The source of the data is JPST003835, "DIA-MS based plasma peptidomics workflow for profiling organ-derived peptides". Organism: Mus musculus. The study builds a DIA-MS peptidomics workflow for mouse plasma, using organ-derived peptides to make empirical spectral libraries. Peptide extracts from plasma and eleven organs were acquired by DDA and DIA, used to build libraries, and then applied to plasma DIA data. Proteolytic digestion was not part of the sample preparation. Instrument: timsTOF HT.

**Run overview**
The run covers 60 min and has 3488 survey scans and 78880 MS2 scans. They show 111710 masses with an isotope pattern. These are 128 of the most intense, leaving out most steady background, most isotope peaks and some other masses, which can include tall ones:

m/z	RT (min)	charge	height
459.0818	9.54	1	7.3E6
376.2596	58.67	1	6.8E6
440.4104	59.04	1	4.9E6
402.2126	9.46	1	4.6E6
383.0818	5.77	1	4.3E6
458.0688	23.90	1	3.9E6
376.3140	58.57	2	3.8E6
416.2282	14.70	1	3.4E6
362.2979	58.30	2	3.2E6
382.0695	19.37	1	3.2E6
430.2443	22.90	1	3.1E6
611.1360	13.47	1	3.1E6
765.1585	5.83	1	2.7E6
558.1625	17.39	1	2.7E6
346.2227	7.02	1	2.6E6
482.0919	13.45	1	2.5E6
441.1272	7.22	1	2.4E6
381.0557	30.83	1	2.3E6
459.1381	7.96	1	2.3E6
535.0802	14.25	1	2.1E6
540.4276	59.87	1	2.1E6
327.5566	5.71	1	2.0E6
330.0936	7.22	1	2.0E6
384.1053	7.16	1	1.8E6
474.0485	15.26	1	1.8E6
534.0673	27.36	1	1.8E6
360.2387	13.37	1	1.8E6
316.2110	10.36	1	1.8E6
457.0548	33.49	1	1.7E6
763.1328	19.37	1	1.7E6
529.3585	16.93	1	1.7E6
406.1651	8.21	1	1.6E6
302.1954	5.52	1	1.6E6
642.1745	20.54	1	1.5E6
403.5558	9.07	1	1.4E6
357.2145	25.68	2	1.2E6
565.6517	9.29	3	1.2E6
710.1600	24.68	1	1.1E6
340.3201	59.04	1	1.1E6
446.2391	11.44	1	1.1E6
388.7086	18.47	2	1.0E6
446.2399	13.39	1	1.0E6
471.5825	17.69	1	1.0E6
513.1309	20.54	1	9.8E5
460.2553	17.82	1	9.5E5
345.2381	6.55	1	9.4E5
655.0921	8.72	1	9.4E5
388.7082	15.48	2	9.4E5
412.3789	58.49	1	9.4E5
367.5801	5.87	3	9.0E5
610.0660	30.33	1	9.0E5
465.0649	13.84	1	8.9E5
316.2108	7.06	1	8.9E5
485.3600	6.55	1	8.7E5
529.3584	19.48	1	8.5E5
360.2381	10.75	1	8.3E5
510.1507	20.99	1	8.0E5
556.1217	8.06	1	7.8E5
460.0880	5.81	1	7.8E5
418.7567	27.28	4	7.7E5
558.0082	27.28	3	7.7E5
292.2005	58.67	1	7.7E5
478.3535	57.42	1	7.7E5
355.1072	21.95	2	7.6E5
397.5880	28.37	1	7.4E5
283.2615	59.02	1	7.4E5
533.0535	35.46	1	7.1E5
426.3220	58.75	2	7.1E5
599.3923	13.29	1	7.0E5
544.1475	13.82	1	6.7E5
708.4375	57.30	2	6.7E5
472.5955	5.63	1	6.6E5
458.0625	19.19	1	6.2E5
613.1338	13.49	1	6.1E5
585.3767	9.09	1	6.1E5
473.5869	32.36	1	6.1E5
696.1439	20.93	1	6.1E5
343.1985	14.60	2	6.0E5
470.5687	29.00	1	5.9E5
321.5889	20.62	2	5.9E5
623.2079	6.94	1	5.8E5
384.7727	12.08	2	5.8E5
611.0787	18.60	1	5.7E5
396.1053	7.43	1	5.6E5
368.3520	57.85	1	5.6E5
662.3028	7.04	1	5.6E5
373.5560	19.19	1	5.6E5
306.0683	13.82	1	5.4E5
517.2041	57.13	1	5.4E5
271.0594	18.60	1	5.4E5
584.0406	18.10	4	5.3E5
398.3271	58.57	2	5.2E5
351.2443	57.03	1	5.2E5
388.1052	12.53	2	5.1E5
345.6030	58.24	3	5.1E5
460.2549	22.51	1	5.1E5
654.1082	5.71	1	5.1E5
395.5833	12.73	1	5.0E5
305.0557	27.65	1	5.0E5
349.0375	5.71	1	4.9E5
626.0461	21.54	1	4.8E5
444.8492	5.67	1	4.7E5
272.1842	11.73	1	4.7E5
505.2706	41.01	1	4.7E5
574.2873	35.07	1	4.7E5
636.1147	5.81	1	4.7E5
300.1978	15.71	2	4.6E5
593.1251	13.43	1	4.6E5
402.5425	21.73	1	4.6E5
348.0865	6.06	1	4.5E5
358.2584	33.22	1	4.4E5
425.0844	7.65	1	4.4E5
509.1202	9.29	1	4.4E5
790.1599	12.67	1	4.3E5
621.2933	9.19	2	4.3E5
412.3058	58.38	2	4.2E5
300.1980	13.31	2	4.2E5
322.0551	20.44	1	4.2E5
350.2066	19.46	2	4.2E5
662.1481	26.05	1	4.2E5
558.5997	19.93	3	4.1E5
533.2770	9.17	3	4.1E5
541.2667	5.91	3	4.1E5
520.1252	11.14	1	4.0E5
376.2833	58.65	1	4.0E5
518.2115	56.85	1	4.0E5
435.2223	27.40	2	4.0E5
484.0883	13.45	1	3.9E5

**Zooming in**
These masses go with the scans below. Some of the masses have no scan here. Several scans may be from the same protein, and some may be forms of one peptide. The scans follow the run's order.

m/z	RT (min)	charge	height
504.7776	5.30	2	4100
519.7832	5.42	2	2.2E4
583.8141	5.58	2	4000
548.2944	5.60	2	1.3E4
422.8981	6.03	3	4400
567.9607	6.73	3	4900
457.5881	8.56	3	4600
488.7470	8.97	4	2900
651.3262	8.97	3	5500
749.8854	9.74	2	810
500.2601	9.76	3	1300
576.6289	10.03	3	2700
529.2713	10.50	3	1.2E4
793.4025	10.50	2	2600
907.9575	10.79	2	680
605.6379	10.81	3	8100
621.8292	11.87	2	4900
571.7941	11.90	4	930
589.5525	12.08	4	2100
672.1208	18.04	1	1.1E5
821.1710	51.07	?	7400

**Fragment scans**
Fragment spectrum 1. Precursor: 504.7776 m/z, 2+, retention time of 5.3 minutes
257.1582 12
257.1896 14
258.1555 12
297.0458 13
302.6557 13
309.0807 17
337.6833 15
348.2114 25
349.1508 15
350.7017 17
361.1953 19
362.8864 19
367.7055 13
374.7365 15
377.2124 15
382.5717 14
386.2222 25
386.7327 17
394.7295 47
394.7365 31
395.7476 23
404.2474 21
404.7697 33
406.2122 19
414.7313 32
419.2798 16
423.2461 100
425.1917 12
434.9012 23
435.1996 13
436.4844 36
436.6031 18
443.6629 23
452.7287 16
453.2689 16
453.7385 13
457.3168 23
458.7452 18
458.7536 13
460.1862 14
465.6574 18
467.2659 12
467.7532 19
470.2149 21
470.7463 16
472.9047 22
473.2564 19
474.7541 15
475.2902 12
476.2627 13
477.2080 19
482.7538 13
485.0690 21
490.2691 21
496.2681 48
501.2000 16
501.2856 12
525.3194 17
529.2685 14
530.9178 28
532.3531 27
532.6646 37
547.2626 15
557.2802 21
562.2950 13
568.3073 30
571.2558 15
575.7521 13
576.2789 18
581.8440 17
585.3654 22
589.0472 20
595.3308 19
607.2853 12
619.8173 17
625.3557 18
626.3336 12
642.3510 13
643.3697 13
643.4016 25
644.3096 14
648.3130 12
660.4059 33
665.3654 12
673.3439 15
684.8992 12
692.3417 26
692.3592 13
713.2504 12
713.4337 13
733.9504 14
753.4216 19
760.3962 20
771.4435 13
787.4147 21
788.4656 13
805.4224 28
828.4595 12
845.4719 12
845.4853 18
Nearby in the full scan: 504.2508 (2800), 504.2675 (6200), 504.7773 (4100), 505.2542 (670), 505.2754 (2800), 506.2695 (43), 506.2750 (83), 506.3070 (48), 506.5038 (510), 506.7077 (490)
Assignment: YGQQKSLKG - firm, 99%
Marked peaks: b3 349.1508, y7-NH3++ 386.2222, y7++ 394.7365, y4 404.2474, y8-NH3++ 414.7313, y8++ 423.2461, internal KSLK 457.3168, b8-NH3++ 458.7452, b4-NH3 460.1862, b8++ 467.2659, b4 477.2080, parent-NH3++ 496.2681, y5 532.3531, y6 660.4059, b6 692.3417, y7-NH3 771.4435, b7-H2O 787.4147, y7 788.4656, b7 805.4224, y8-NH3 828.4595, y8 845.4853

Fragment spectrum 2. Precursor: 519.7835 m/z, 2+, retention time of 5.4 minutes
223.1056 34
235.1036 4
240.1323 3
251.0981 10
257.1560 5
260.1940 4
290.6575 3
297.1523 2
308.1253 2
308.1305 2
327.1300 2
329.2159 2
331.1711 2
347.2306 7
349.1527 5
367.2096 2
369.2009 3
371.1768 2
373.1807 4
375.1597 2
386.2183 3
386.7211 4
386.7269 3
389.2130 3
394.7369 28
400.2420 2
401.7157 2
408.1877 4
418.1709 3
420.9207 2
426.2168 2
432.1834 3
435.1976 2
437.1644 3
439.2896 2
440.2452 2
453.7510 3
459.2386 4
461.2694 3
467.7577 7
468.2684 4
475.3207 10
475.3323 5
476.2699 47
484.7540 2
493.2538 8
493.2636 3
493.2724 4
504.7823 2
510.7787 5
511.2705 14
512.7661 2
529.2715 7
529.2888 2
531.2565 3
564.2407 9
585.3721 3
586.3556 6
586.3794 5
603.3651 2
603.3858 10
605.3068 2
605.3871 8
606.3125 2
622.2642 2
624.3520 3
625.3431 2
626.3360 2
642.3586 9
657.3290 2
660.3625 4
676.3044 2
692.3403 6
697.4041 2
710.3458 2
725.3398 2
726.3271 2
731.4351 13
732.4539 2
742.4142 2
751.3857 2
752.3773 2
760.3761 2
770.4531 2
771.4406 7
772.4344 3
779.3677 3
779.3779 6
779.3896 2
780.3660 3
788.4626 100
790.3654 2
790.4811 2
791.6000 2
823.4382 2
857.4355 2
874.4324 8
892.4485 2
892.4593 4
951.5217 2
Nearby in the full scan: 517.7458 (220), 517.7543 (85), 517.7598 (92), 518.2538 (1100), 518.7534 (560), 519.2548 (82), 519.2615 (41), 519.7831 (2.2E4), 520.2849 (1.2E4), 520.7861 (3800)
Assignment: SYGQQKSLK - firm, 99%
Marked peaks: a2 223.1056, b2 251.0981, y2 260.1940, b3 308.1253, y3-H2O 329.2159, y3 347.2306, internal YGQ 349.1527, y7-NH3++ 386.2183, y7++ 394.7369, b4-H2O 418.1709, y8-NH3++ 467.7577, y4 475.3207, y8++ 476.2699, parent-H2O++ 510.7787, parent-NH3++ 511.2705, b5 564.2407, y5-H2O 585.3721, y5-NH3 586.3556, y5 603.3858, b6 692.3403, y6 731.4351, y7-H2O 770.4531, y7-NH3 771.4406, b7 779.3677, y7 788.4626, b8-H2O 874.4324, b8 892.4485, y8 951.5217

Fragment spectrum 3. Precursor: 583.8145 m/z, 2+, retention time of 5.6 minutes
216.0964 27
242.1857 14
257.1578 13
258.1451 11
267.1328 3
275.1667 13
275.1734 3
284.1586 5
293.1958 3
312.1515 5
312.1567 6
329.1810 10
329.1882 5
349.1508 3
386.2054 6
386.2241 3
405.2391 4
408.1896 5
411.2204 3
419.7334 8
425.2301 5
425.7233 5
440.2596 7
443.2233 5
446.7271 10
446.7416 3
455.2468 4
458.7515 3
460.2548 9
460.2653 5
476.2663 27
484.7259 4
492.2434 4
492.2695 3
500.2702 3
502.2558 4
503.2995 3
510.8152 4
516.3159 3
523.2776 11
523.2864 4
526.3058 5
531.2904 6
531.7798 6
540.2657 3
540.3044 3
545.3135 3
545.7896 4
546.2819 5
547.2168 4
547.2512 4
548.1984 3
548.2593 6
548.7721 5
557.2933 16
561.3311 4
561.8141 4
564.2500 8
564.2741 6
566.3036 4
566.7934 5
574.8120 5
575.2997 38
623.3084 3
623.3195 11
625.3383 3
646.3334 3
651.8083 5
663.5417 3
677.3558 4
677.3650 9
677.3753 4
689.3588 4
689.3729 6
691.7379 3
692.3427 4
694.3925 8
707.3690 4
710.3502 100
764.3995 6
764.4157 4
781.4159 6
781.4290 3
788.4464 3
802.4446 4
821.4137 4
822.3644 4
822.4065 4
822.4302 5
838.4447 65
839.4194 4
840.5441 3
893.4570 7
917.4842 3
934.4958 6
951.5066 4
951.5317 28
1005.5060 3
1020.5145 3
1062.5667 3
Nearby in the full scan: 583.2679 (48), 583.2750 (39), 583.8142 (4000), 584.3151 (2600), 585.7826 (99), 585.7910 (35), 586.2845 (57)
Assignment: SQLKSYGQQK - firm, 99%
Marked peaks: b2 216.0964, internal LK 242.1857, y2-NH3 258.1451, y2 275.1734, y5++ 312.1567, b3 329.1810, internal YGQ 349.1508, y3-NH3 386.2054, y4-NH3 443.2233, b8++ 446.7271, y4 460.2548, y8++ 476.2663, b9-NH3++ 502.2558, b5-H2O 526.3058, y9-H2O++ 531.2904, y9-NH3++ 531.7798, y9++ 540.3044, parent-H2O++ 574.8120, parent-NH3++ 575.2997, y5 623.3195, b6-H2O 689.3588, y6-H2O 692.3427, b6 707.3690, y6 710.3502, b7 764.3995, y7-NH3 821.4137, y7 838.4447, y8-NH3 934.4958, y8 951.5317, b9 1020.5145, y9-NH3 1062.5667

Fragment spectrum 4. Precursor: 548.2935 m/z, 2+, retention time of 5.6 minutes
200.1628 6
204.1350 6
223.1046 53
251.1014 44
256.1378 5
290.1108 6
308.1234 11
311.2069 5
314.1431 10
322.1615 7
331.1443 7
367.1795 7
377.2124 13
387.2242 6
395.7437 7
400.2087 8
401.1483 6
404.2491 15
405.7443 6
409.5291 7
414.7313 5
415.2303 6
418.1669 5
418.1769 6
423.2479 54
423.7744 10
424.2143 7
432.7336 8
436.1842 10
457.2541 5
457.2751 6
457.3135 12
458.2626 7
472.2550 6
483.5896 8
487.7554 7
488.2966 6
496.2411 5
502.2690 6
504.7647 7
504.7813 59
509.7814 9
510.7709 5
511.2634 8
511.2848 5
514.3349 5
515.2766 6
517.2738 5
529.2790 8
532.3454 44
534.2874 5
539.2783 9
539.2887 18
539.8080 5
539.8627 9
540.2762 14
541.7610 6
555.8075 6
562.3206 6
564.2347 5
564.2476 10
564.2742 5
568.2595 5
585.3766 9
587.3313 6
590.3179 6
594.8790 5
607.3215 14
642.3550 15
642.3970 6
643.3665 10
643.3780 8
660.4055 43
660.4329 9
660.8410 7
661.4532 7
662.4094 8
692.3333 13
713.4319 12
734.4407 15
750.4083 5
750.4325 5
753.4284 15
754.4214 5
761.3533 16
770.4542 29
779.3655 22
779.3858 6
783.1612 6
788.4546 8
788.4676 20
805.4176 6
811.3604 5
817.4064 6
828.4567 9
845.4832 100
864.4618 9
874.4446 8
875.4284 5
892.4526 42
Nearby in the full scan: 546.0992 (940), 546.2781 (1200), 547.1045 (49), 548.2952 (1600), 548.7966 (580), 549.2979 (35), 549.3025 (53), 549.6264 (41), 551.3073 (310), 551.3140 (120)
Against scan 2, this peptide measures about 57.02 Da heavier. Recurring here: scan 2's b2, b3, b5, b6, b7 and b8. Moved by the same mass: that scan's y3 to 404.2491 (y4 here), y4 to 532.3454 (y5 here), y5 to 660.4055 (y6 here), y6 to 788.4676 (y7 here), y7 to 845.4832 (y8 here).
Assignment: SYGQQKSLKG - firm, 99%
Marked peaks: y2 204.1350, a2 223.1046, b2 251.1014, b3-H2O 290.1108, b3 308.1234, y4-NH3 387.2242, y4 404.2491, y8-NH3++ 414.7313, b4-H2O 418.1769, y8++ 423.2479, b4 436.1842, internal QKSL 457.2751, internal KSLK 457.3135, internal QQKS 472.2550, b9-NH3++ 502.2690, y9++ 504.7813, b9++ 510.7709, y5-H2O 514.3349, y5 532.3454, parent-H2O++ 539.2887, b5 564.2476, y6-H2O 642.3970, y6-NH3 643.3780, y6 660.4055, b6 692.3333, b7-H2O 761.3533, y7-H2O 770.4542, b7 779.3655, y7 788.4676, y8-NH3 828.4567, y8 845.4832, a8 864.4618, b8-H2O 874.4446, b8-NH3 875.4284, b8 892.4526

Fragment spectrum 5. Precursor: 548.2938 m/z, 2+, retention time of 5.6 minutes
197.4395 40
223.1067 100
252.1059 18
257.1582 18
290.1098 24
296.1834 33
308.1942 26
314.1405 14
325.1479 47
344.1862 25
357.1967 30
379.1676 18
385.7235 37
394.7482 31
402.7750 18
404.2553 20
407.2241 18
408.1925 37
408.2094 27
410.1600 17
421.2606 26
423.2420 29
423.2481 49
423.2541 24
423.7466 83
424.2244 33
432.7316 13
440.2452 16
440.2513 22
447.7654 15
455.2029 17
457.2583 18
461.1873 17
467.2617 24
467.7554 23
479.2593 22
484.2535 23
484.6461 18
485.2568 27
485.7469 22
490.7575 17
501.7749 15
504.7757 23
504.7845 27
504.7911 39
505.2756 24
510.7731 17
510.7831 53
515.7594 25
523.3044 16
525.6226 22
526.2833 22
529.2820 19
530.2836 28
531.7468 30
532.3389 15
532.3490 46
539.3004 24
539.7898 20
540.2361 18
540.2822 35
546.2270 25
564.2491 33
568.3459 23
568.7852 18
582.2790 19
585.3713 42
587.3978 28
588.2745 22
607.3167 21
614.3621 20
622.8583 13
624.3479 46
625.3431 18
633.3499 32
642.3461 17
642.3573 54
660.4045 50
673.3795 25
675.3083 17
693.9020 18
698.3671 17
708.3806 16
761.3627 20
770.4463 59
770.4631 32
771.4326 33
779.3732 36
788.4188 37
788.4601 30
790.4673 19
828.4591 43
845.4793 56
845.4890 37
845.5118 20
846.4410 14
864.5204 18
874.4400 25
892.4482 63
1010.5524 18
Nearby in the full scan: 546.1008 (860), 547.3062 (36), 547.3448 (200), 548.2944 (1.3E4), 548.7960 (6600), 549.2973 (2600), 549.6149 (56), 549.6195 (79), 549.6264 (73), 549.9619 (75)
The same precursor as scan 4 and at about the same time. The peaks in common include that scan's b9++, y4, y5, y6, y7, y8, y8++ and y9++.
Assignment: SYGQQKSLKG - firm, 99%
Marked peaks: a2 223.1067, b3-H2O 290.1098, y7-H2O++ 385.7235, y4 404.2553, y8++ 423.2481, b9-H2O++ 501.7749, y9++ 504.7757, y9++ iso1 505.2756, b9++ 510.7731, y5 532.3490, parent-NH3++ 539.7898, b5-H2O 546.2270, b5 564.2491, y6 660.4045, b6-NH3 675.3083, b7-H2O 761.3627, y7-H2O 770.4463, y7-NH3 771.4326, b7 779.3732, y7 788.4601, y8-NH3 828.4591, y8 845.4793, b8-H2O 874.4400, b8 892.4482

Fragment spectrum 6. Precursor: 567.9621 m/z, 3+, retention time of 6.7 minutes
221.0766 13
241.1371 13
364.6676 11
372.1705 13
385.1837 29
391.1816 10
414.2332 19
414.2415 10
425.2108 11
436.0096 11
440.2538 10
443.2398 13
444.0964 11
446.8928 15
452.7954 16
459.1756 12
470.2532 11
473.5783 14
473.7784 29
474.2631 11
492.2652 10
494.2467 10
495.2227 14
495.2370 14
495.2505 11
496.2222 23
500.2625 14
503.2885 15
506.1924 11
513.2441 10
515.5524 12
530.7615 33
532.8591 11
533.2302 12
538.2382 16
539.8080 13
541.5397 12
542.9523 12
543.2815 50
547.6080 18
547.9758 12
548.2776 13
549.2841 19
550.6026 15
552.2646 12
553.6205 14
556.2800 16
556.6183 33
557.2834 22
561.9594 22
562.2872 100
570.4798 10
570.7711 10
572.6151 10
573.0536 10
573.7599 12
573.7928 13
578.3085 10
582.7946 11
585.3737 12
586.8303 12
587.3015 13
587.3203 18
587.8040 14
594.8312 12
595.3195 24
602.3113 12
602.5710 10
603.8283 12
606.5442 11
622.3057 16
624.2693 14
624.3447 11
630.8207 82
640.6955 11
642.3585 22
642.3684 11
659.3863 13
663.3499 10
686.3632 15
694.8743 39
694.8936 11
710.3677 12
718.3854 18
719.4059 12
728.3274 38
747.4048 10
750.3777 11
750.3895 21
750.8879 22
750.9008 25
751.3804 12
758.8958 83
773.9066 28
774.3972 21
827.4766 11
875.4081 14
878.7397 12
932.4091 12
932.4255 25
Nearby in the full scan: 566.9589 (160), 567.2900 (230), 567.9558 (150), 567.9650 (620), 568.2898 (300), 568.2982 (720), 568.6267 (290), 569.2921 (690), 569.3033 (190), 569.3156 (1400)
Assignment: GQQKSLKGFSQQTQH - firm, 99%
Marked peaks: y6++ 364.6676, y3 385.1837, b8++ 414.2415, b4-NH3 425.2108, y4-H2O 495.2370, y4-NH3 496.2222, y4 513.2441, y9++ 530.7615, parent-H2O+++ 561.9594, parent-NH3+++ 562.2872, y10-H2O++ 578.3085, y10++ 587.3015, y10++ iso1 587.8040, b11++ 595.3195, y11-NH3++ 622.3057, y5-NH3 624.2693, b6-H2O 624.3447, y11++ 630.8207, b6 642.3585, y12-NH3++ 686.3632, y12++ 694.8743, y6 728.3274, y13-NH3++ 750.3895, y13-NH3++ iso1 750.8879, y13++ 758.8958, b14++ 773.9066, b8 827.4766, y7 875.4081, y8 932.4255

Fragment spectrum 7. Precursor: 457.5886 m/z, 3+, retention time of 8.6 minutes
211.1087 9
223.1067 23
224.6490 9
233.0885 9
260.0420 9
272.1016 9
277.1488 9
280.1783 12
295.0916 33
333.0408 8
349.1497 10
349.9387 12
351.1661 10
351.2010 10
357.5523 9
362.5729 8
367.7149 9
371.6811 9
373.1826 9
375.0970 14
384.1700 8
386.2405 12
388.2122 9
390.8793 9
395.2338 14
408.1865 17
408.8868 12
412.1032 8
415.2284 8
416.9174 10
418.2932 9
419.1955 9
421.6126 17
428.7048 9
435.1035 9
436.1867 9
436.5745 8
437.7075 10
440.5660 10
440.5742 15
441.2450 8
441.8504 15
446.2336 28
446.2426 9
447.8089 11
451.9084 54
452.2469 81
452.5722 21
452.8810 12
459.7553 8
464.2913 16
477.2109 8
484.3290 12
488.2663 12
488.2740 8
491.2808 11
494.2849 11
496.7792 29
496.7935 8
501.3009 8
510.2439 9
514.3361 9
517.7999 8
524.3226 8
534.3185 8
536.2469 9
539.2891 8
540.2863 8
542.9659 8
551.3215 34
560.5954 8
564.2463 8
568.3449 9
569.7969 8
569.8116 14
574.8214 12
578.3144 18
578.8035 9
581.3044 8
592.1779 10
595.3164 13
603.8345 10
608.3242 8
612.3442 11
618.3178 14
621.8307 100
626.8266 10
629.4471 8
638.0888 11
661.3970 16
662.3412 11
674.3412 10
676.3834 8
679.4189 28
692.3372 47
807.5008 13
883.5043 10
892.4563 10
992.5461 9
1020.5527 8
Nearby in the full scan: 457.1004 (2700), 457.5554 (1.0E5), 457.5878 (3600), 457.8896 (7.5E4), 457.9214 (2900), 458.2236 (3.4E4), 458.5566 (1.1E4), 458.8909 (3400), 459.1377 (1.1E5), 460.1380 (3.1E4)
Assignment: KSYGQQKSLKGF - firm, 99%
Marked peaks: y2 223.1067, internal YGQ 349.1497, y3 351.2010, internal SLKG 386.2405, y7-H2O++ 395.2338, b4-NH3 419.1955, internal SYGQ 436.1867, parent-NH3+++ 451.9084, parent-NH3+++ iso1 452.2469, y8-NH3++ 459.7553, y4 464.2913, internal YGQQ 477.2109, y9-NH3++ 488.2663, y9++ 496.7792, y5 551.3215, y10-NH3++ 569.7969, b10++ 574.8214, y10++ 578.3144, y11++ 621.8307, y6-H2O 661.3970, y6 679.4189, b6 692.3372, y9 992.5461, b9 1020.5527

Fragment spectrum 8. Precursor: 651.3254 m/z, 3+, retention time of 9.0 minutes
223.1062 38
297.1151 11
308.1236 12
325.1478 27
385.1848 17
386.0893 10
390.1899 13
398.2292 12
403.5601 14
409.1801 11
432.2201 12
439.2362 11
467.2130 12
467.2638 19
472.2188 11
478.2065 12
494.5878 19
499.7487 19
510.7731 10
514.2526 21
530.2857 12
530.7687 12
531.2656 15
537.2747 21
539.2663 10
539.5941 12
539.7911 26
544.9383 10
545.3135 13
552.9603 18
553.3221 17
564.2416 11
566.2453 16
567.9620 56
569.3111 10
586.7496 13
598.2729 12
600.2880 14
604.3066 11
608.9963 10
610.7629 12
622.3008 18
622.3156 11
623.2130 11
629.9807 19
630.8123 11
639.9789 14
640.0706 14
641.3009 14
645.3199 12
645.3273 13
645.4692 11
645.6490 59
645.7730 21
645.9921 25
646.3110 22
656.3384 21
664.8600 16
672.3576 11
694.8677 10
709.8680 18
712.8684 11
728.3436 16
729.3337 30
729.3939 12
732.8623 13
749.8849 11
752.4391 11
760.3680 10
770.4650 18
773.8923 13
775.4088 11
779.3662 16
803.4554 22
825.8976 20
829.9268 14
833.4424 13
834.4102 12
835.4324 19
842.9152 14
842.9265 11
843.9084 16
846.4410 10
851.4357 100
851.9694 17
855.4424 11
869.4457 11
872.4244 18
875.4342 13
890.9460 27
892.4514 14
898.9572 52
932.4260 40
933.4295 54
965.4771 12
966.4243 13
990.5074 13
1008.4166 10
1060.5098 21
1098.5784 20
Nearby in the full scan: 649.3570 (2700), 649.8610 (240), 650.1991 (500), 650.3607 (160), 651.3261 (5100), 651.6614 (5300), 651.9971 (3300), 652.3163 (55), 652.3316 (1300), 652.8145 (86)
Compared with scan 6, the neutral mass is about 250.09 Da heavier. Shared peaks include that scan's y3, y6, y8, y9++, y11++ and y12++. Shifted by that mass, divided by the ion's charge: scan 6's b6 to 892.4514 (b8 here), b14++ to 898.9572 (b16++ here).
Assignment: SYGQQKSLKGFSQQTQH - firm, 99%
Marked peaks: a2 223.1062, b3 308.1236, y3 385.1848, b7++ 390.1899, b9++ 510.7731, b10-H2O++ 530.2857, y9++ 530.7687, y9++ iso1 531.2656, b5 564.2416, y15+++ 567.9620, b11-NH3++ 604.3066, y11-NH3++ 622.3008, y16+++ 622.3156, y11++ 630.8123, y5 641.3009, parent-H2O+++ 645.3199, parent-NH3+++ 645.6490, b12++ 656.3384, y12++ 694.8677, y6 728.3436, y13-H2O++ 749.8849, b7 779.3662, y15-NH3++ 842.9265, y15++ 851.4357, b8-NH3 875.4342, b8 892.4514, b16++ 898.9572, y8 932.4260, y9 1060.5098

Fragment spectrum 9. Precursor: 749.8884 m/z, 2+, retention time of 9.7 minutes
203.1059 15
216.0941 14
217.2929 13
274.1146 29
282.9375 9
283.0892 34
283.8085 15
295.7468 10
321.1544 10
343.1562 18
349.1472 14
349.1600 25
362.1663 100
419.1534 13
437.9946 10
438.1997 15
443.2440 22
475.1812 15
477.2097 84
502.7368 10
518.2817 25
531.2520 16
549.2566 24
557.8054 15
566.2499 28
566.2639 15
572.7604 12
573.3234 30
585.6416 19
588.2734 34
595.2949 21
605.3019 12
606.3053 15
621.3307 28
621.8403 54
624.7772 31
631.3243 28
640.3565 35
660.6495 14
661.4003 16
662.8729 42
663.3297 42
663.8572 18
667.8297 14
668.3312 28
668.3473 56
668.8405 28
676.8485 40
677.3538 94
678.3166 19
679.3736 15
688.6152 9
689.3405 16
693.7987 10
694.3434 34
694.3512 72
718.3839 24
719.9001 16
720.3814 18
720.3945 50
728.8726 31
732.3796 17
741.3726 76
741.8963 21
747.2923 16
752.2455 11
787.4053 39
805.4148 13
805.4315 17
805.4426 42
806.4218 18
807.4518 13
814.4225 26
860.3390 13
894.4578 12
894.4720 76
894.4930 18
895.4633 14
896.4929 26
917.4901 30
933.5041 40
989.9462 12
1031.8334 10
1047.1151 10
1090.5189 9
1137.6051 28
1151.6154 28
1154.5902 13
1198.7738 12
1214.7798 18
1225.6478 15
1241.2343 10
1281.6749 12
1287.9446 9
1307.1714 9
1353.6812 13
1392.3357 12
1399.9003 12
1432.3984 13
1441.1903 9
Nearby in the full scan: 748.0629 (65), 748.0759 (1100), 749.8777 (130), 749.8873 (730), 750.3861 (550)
Relative to scan 1, this peptide measures about 490.22 Da heavier. Shared peaks include scan 1's b3, b4 and b7. Moved by the same mass, divided by the ion's charge: that scan's y4 to 894.4720 (y8 here), y8++ to 668.3473 (y12++ here).
Assignment: YGQQKSLKGFSQQ - firm, 99%
Marked peaks: a3 321.1544, b3 349.1472, y3 362.1663, b4 477.2097, y5 566.2499, b5-NH3 588.2734, b5 605.3019, y11-NH3++ 631.3243, b12-NH3++ 668.3312, y12++ 668.3473, b12++ 676.8485, y6 694.3512, parent-NH3++ 741.3726, b7-H2O 787.4053, b7 805.4148, y7 807.4518, y8 894.4720, b8 933.5041, b10 1137.6051

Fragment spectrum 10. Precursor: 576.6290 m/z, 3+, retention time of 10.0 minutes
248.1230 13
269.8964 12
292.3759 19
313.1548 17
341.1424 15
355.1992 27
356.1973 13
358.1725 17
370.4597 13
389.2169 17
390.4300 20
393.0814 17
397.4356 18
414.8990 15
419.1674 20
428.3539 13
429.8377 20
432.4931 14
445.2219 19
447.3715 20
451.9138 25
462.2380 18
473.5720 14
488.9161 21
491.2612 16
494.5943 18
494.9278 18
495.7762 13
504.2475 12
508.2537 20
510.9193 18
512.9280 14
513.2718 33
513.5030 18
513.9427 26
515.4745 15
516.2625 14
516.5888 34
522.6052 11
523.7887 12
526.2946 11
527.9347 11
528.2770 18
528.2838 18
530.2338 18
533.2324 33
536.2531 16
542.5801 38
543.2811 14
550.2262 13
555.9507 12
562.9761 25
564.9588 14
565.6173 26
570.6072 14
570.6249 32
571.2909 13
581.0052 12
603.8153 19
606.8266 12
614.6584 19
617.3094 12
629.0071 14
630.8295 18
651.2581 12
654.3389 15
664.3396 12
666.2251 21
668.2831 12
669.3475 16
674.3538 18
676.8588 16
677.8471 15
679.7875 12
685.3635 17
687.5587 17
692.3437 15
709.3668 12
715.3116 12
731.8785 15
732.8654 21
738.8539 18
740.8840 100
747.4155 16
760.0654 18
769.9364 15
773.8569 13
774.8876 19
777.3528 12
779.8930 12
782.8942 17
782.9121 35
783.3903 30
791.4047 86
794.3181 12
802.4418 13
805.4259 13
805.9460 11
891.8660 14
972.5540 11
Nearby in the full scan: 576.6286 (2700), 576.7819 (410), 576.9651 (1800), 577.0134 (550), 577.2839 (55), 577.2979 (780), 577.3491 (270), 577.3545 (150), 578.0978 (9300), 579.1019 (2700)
Against scan 9, this peptide measures about 229.10 Da heavier. Recurring here: that scan's b7 and b12++. Moved by the same mass, divided by the ion's charge: that scan's y12++ to 782.9121 (y14++ here).
Assignment: YGQQKSLKGFSQQTQ - firm, 99%
Marked peaks: y2 248.1230, y3-H2O 358.1725, y8++ 462.2380, b9++ 495.7762, y4 504.2475, parent-H2O+++ 570.6249, b11-H2O++ 603.8153, b12++ 676.8588, b6 692.3437, b13-H2O++ 731.8785, b13++ 740.8840, y7-H2O 777.3528, b14-NH3++ 782.8942, y14++ 782.9121, b14-NH3++ iso1 783.3903, b14++ 791.4047, b7 805.4259

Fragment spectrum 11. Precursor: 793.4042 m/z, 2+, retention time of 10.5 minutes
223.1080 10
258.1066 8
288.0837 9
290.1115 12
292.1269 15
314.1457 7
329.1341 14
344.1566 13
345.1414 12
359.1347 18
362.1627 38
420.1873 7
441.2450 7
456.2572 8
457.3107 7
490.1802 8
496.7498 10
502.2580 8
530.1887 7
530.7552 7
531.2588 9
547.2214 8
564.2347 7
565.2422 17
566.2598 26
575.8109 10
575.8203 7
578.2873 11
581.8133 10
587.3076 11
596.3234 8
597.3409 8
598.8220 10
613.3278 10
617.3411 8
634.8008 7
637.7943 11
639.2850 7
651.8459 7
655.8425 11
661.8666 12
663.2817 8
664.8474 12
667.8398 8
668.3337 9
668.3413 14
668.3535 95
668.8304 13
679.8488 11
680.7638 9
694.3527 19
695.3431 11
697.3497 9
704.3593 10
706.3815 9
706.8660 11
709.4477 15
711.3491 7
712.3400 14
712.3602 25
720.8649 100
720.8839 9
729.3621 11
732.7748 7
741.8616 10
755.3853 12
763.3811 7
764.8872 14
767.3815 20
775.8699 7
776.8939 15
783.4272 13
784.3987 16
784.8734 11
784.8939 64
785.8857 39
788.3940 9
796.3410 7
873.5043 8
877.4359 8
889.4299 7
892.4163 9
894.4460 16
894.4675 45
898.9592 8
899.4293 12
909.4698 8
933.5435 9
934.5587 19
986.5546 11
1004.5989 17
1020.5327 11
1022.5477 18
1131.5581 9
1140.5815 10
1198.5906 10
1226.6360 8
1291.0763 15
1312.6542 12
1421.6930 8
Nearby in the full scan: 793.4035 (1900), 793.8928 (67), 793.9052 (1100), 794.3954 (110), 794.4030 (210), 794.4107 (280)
Against scan 9, the neutral mass is about 87.03 Da heavier. Shared peaks include scan 9's y3, y5, y6, y8 and y12++. Shifted by that mass: scan 9's b4 to 564.2347 (b5 here), b8 to 1020.5327 (b9 here).
Assignment: SYGQQKSLKGFSQQ - firm, 99%
Marked peaks: a2 223.1080, y2-NH3 258.1066, b3-H2O 290.1115, internal GFS 292.1269, internal GQQ 314.1457, y3-H2O 344.1566, y3-NH3 345.1414, y3 362.1627, internal GFSQ 420.1873, internal KSLK 457.3107, b9-NH3++ 502.2580, b5-NH3 547.2214, b5 564.2347, y5 566.2598, y10++ 575.8109, y12++ 668.3535, y6 694.3527, b13-H2O++ 711.3491, parent-H2O++ 784.3987, parent-NH3++ 784.8939, y8-NH3 877.4359, y8 894.4675, b9 1020.5327, y9 1022.5477, b13-H2O 1421.6930

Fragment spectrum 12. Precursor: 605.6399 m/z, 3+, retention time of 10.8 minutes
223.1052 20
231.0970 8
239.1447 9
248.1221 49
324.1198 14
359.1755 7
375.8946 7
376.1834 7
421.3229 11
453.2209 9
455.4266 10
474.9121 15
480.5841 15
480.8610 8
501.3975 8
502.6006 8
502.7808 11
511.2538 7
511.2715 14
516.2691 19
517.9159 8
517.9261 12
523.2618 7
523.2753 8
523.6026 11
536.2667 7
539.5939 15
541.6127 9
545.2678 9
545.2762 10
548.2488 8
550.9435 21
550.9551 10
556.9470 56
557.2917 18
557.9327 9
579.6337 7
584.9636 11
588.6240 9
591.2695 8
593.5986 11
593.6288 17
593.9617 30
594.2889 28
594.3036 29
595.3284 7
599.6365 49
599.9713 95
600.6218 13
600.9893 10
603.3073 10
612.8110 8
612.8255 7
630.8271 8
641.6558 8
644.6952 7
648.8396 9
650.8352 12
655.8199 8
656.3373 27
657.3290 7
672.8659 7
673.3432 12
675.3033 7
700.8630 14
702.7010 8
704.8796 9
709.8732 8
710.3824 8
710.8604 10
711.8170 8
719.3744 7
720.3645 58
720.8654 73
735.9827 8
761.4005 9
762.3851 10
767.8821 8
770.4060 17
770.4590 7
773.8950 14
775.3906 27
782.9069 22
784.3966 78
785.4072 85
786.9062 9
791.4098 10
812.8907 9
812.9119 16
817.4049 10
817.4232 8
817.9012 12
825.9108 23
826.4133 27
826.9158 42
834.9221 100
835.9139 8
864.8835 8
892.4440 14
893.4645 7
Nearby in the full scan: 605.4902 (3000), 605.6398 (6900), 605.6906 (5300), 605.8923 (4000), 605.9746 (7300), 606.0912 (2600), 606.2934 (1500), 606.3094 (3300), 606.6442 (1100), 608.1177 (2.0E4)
Against scan 10, the neutral mass is about 87.03 Da heavier. Recurring here: scan 10's y2 and y14++. Shifted by that mass, divided by the ion's charge: that scan's b7 to 892.4440 (b8 here), b12++ to 720.3645 (b13++ here), b13++ to 784.3966 (b14++ here), b14++ to 834.9221 (b15++ here), y4 to 591.2695 (y5 here).
Assignment: SYGQQKSLKGFSQQTQ - good, 90%
Marked peaks: a2 223.1052, y2-NH3 231.0970, y2 248.1221, y3 376.1834, y8-H2O++ 453.2209, y5 591.2695, parent-H2O+++ 599.6365, parent-NH3+++ 599.9713, b11++ 612.8255, b12++ 656.3373, b6-NH3 675.3033, b13++ 720.3645, b13++ iso1 720.8654, y14-H2O++ 773.8950, b14-H2O++ 775.3906, y14++ 782.9069, b14++ 784.3966, b15-H2O++ 825.9108, b15-NH3++ 826.4133, b15-NH3++ iso1 826.9158, b15++ 834.9221, b8 892.4440

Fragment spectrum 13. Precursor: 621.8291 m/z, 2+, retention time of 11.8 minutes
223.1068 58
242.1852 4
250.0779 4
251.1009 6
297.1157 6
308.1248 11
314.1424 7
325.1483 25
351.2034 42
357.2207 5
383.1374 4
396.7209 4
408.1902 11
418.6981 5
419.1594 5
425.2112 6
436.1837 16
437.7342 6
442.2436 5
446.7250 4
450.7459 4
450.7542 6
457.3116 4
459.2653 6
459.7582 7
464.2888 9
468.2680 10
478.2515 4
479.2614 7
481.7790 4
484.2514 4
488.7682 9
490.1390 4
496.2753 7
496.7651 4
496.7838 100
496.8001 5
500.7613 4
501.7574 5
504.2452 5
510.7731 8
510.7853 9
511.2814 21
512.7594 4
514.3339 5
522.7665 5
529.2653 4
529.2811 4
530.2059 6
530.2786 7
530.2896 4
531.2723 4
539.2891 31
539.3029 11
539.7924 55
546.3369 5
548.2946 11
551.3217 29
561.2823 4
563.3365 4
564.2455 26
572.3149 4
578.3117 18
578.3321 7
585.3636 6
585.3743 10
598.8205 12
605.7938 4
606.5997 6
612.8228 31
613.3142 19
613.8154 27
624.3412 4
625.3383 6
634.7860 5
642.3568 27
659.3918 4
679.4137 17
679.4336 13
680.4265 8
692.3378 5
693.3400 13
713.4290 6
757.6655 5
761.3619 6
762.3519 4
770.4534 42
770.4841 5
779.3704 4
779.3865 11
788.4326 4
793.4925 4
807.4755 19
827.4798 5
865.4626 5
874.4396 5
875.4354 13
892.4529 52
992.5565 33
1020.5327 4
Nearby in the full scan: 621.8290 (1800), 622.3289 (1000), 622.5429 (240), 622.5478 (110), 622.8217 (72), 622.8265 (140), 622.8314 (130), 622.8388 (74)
Compared with scan 7, the neutral mass is about 128.10 Da lighter. Recurring here: that scan's y2, y3, y4, y5, y6, y9, y9++ and y10++. Shifted by that mass, divided by the ion's charge: scan 7's b6 to 564.2455 (b5 here), b9 to 892.4529 (b8 here), b10++ to 510.7731 (b9++ here).
Assignment: SYGQQKSLKGF - firm, 99%
Marked peaks: y2 223.1068, internal LK 242.1852, b2 251.1009, b3 308.1248, y3 351.2034, a4 408.1902, b4-NH3 419.1594, b4 436.1837, internal GQQK 442.2436, b8++ 446.7250, internal KSLK 457.3116, y8-H2O++ 459.2653, y8-NH3++ 459.7582, y4 464.2888, y8++ 468.2680, y9++ 496.7838, b9++ 510.7731, b10-H2O++ 530.2786, b10++ 539.2891, y5 551.3217, b5 564.2455, y10++ 578.3117, parent-H2O++ 612.8228, parent-NH3++ 613.3142, parent-NH3++ iso1 613.8154, y6 679.4137, b6 692.3378, b7-H2O 761.3619, b7-NH3 762.3519, b7 779.3704, y7 807.4755, b8-H2O 874.4396, b8-NH3 875.4354, b8 892.4529, y9 992.5565

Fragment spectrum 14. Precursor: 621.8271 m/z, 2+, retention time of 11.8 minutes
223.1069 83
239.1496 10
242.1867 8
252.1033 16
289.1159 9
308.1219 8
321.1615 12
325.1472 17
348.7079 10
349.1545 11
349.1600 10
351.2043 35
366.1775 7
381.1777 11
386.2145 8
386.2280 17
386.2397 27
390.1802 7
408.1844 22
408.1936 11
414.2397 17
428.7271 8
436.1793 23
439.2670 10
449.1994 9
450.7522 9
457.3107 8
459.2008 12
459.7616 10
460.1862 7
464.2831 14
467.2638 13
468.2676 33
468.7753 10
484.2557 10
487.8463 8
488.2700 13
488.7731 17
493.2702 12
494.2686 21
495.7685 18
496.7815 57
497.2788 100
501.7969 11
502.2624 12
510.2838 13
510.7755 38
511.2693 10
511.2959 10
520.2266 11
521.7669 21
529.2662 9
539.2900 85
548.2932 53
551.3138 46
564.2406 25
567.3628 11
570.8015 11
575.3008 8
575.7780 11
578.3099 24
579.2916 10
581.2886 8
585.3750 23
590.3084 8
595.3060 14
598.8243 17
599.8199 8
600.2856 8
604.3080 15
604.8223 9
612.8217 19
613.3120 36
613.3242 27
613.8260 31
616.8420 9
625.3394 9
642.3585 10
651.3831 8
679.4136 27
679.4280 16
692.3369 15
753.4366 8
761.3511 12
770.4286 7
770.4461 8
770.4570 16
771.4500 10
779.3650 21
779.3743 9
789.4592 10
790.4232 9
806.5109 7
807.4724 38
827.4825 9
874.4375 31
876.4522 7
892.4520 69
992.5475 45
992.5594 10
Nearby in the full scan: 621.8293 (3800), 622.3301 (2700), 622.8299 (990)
The same precursor as scan 13 and at about the same time. Recurring here: that scan's y4, y5, y6, y7, y8++, y9, y9++ and y10++.
Assignment: SYGQQKSLKGF - firm, 99%
Marked peaks: y2 223.1069, internal LK 242.1867, b3 308.1219, y3 351.2043, b7-H2O++ 381.1777, internal SLKG 386.2397, b7++ 390.1802, a4 408.1844, b4 436.1793, internal KSLK 457.3107, y8-NH3++ 459.7616, y4 464.2831, y8++ 468.2676, y9-NH3++ 488.2700, y9++ 496.7815, b9-NH3++ 502.2624, b9++ 510.7755, b10++ 539.2900, y5 551.3138, b5 564.2406, y10++ 578.3099, parent-H2O++ 612.8217, parent-NH3++ 613.3120, parent-H2O++ iso1 613.3242, parent-H2O++ iso2 613.8260, y6 679.4136, b6 692.3369, b7-H2O 761.3511, b7 779.3650, y7-H2O 789.4592, y7 807.4724, b8-H2O 874.4375, b8 892.4520, y9 992.5475

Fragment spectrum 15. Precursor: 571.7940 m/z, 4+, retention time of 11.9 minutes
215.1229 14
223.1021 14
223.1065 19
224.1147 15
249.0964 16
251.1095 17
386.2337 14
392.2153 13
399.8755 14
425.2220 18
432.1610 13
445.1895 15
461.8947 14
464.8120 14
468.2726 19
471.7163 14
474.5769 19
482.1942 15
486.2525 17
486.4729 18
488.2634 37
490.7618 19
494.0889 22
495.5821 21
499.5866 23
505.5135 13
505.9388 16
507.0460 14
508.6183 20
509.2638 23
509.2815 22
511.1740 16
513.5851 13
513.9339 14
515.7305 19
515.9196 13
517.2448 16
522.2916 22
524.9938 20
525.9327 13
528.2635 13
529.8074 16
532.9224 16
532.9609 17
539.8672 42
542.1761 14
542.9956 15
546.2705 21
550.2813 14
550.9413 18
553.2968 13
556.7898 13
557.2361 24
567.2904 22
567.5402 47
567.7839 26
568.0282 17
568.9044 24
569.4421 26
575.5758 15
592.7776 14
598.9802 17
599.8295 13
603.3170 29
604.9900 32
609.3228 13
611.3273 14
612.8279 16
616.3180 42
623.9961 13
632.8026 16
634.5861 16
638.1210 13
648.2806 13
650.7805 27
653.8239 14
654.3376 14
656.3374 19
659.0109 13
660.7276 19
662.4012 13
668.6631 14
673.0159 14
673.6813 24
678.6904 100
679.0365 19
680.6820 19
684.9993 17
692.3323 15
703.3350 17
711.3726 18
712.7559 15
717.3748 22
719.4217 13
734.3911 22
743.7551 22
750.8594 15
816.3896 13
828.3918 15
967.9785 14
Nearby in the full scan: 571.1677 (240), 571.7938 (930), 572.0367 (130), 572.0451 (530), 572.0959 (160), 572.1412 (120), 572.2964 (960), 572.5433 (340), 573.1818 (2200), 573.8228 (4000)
Against scan 8, this peptide measures about 332.19 Da heavier. Recurring here: that scan's b12++. Shifted by that mass, divided by the ion's charge: scan 8's y3 to 717.3748 (y6 here), y15+++ to 678.6904 (y18+++ here).
Assignment: SYGQQKSLKGFSQQTQHKGF - good, 90%
Marked peaks: y2 223.1065, y4 488.2634, y18++++ 509.2638, parent-H2O++++ 567.2904, parent-NH3++++ 567.5402, b11++ 612.8279, y5 616.3180, y11++ 632.8026, b12++ 656.3374, y18+++ 678.6904, b6 692.3323, b13-H2O++ 711.3726, y6 717.3748, y7-NH3 828.3918

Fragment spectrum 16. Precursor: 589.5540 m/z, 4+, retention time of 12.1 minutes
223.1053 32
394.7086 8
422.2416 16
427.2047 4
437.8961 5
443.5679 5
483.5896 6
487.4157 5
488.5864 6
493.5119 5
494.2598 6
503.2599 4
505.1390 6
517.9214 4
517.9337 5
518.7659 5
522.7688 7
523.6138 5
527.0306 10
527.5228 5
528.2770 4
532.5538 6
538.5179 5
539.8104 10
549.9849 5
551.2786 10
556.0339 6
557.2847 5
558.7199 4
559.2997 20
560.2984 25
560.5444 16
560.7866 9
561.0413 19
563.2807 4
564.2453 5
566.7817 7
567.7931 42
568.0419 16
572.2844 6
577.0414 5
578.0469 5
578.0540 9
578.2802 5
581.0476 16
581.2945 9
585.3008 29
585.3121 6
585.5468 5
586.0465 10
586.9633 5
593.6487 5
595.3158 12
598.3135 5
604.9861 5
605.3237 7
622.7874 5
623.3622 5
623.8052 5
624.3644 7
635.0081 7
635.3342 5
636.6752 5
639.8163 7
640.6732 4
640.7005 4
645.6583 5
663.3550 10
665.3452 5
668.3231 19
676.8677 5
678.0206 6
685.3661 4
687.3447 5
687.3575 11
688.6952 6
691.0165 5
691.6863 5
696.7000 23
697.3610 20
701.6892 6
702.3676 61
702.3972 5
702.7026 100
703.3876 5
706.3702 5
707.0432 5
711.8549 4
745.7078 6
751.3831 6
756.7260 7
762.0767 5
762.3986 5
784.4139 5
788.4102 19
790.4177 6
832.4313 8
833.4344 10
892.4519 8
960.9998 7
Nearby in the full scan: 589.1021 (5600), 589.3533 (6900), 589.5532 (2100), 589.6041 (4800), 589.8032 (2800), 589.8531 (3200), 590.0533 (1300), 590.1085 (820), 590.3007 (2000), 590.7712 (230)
Relative to scan 15, the neutral mass is about 71.04 Da heavier. Shifted by that mass, divided by the ion's charge: that scan's y4 to 559.2997 (y5 here), y5 to 687.3575 (y6 here), y6 to 788.4102 (y7 here), y11++ to 668.3231 (y12++ here), y18+++ to 702.3676 (y19+++ here).
Assignment: SYGQQKSLKGFSQQTQHKGFA - firm, 99%
Marked peaks: a2 223.1053, y7++ 394.7086, y4 422.2416, b12+++ 437.8961, y13+++ 488.5864, y9++ 522.7688, y19++++ 527.0306, y10-H2O++ 557.2847, y5 559.2997, b5 564.2453, y20++++ 567.7931, y20++++ iso1 568.0419, parent-NH3++++ 585.3008, parent-NH3++++ iso1 585.5468, y11++ 639.8163, y17+++ 640.6732, y12++ 668.3231, y6 687.3575, y19+++ 702.3676, y19+++ iso1 702.7026, b13-NH3++ 711.8549, y20+++ 756.7260, y7 788.4102, y15++ 832.4313, b8 892.4519

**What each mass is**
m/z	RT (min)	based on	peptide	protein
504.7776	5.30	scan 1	YGQQKSLKG	Semg1
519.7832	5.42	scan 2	SYGQQKSLK	Semg1
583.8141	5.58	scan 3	SQLKSYGQQK	Semg1
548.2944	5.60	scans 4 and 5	SYGQQKSLKG	Semg1
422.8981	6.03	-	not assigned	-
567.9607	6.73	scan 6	GQQKSLKGFSQQTQH	Semg1
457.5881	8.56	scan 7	KSYGQQKSLKGF	Semg1
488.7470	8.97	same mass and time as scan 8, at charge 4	SYGQQKSLKGFSQQTQH	Semg1
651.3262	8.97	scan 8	SYGQQKSLKGFSQQTQH	Semg1
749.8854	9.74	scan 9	YGQQKSLKGFSQQ	Semg1
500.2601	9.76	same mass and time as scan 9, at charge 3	YGQQKSLKGFSQQ	Semg1
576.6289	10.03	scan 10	YGQQKSLKGFSQQTQ	Semg1
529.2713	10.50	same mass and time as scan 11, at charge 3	SYGQQKSLKGFSQQ	Semg1
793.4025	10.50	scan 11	SYGQQKSLKGFSQQ	Semg1
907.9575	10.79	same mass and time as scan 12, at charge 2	SYGQQKSLKGFSQQTQ	Semg1
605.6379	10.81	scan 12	SYGQQKSLKGFSQQTQ	Semg1
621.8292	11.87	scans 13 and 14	SYGQQKSLKGF	Semg1
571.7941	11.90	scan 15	SYGQQKSLKGFSQQTQHKGF	Semg1
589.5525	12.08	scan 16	SYGQQKSLKGFSQQTQHKGFA	Semg1
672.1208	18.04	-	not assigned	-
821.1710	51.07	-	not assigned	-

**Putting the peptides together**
- Scans 1, 2, 3, 4, 5, 6, 7, 8, 9, 10, 11, 12, 13, 14, 15 and 16: 14 peptides of Svs2 protein (Semg1, Q3B802). These scans cover residues 262-286 of its 409 residues.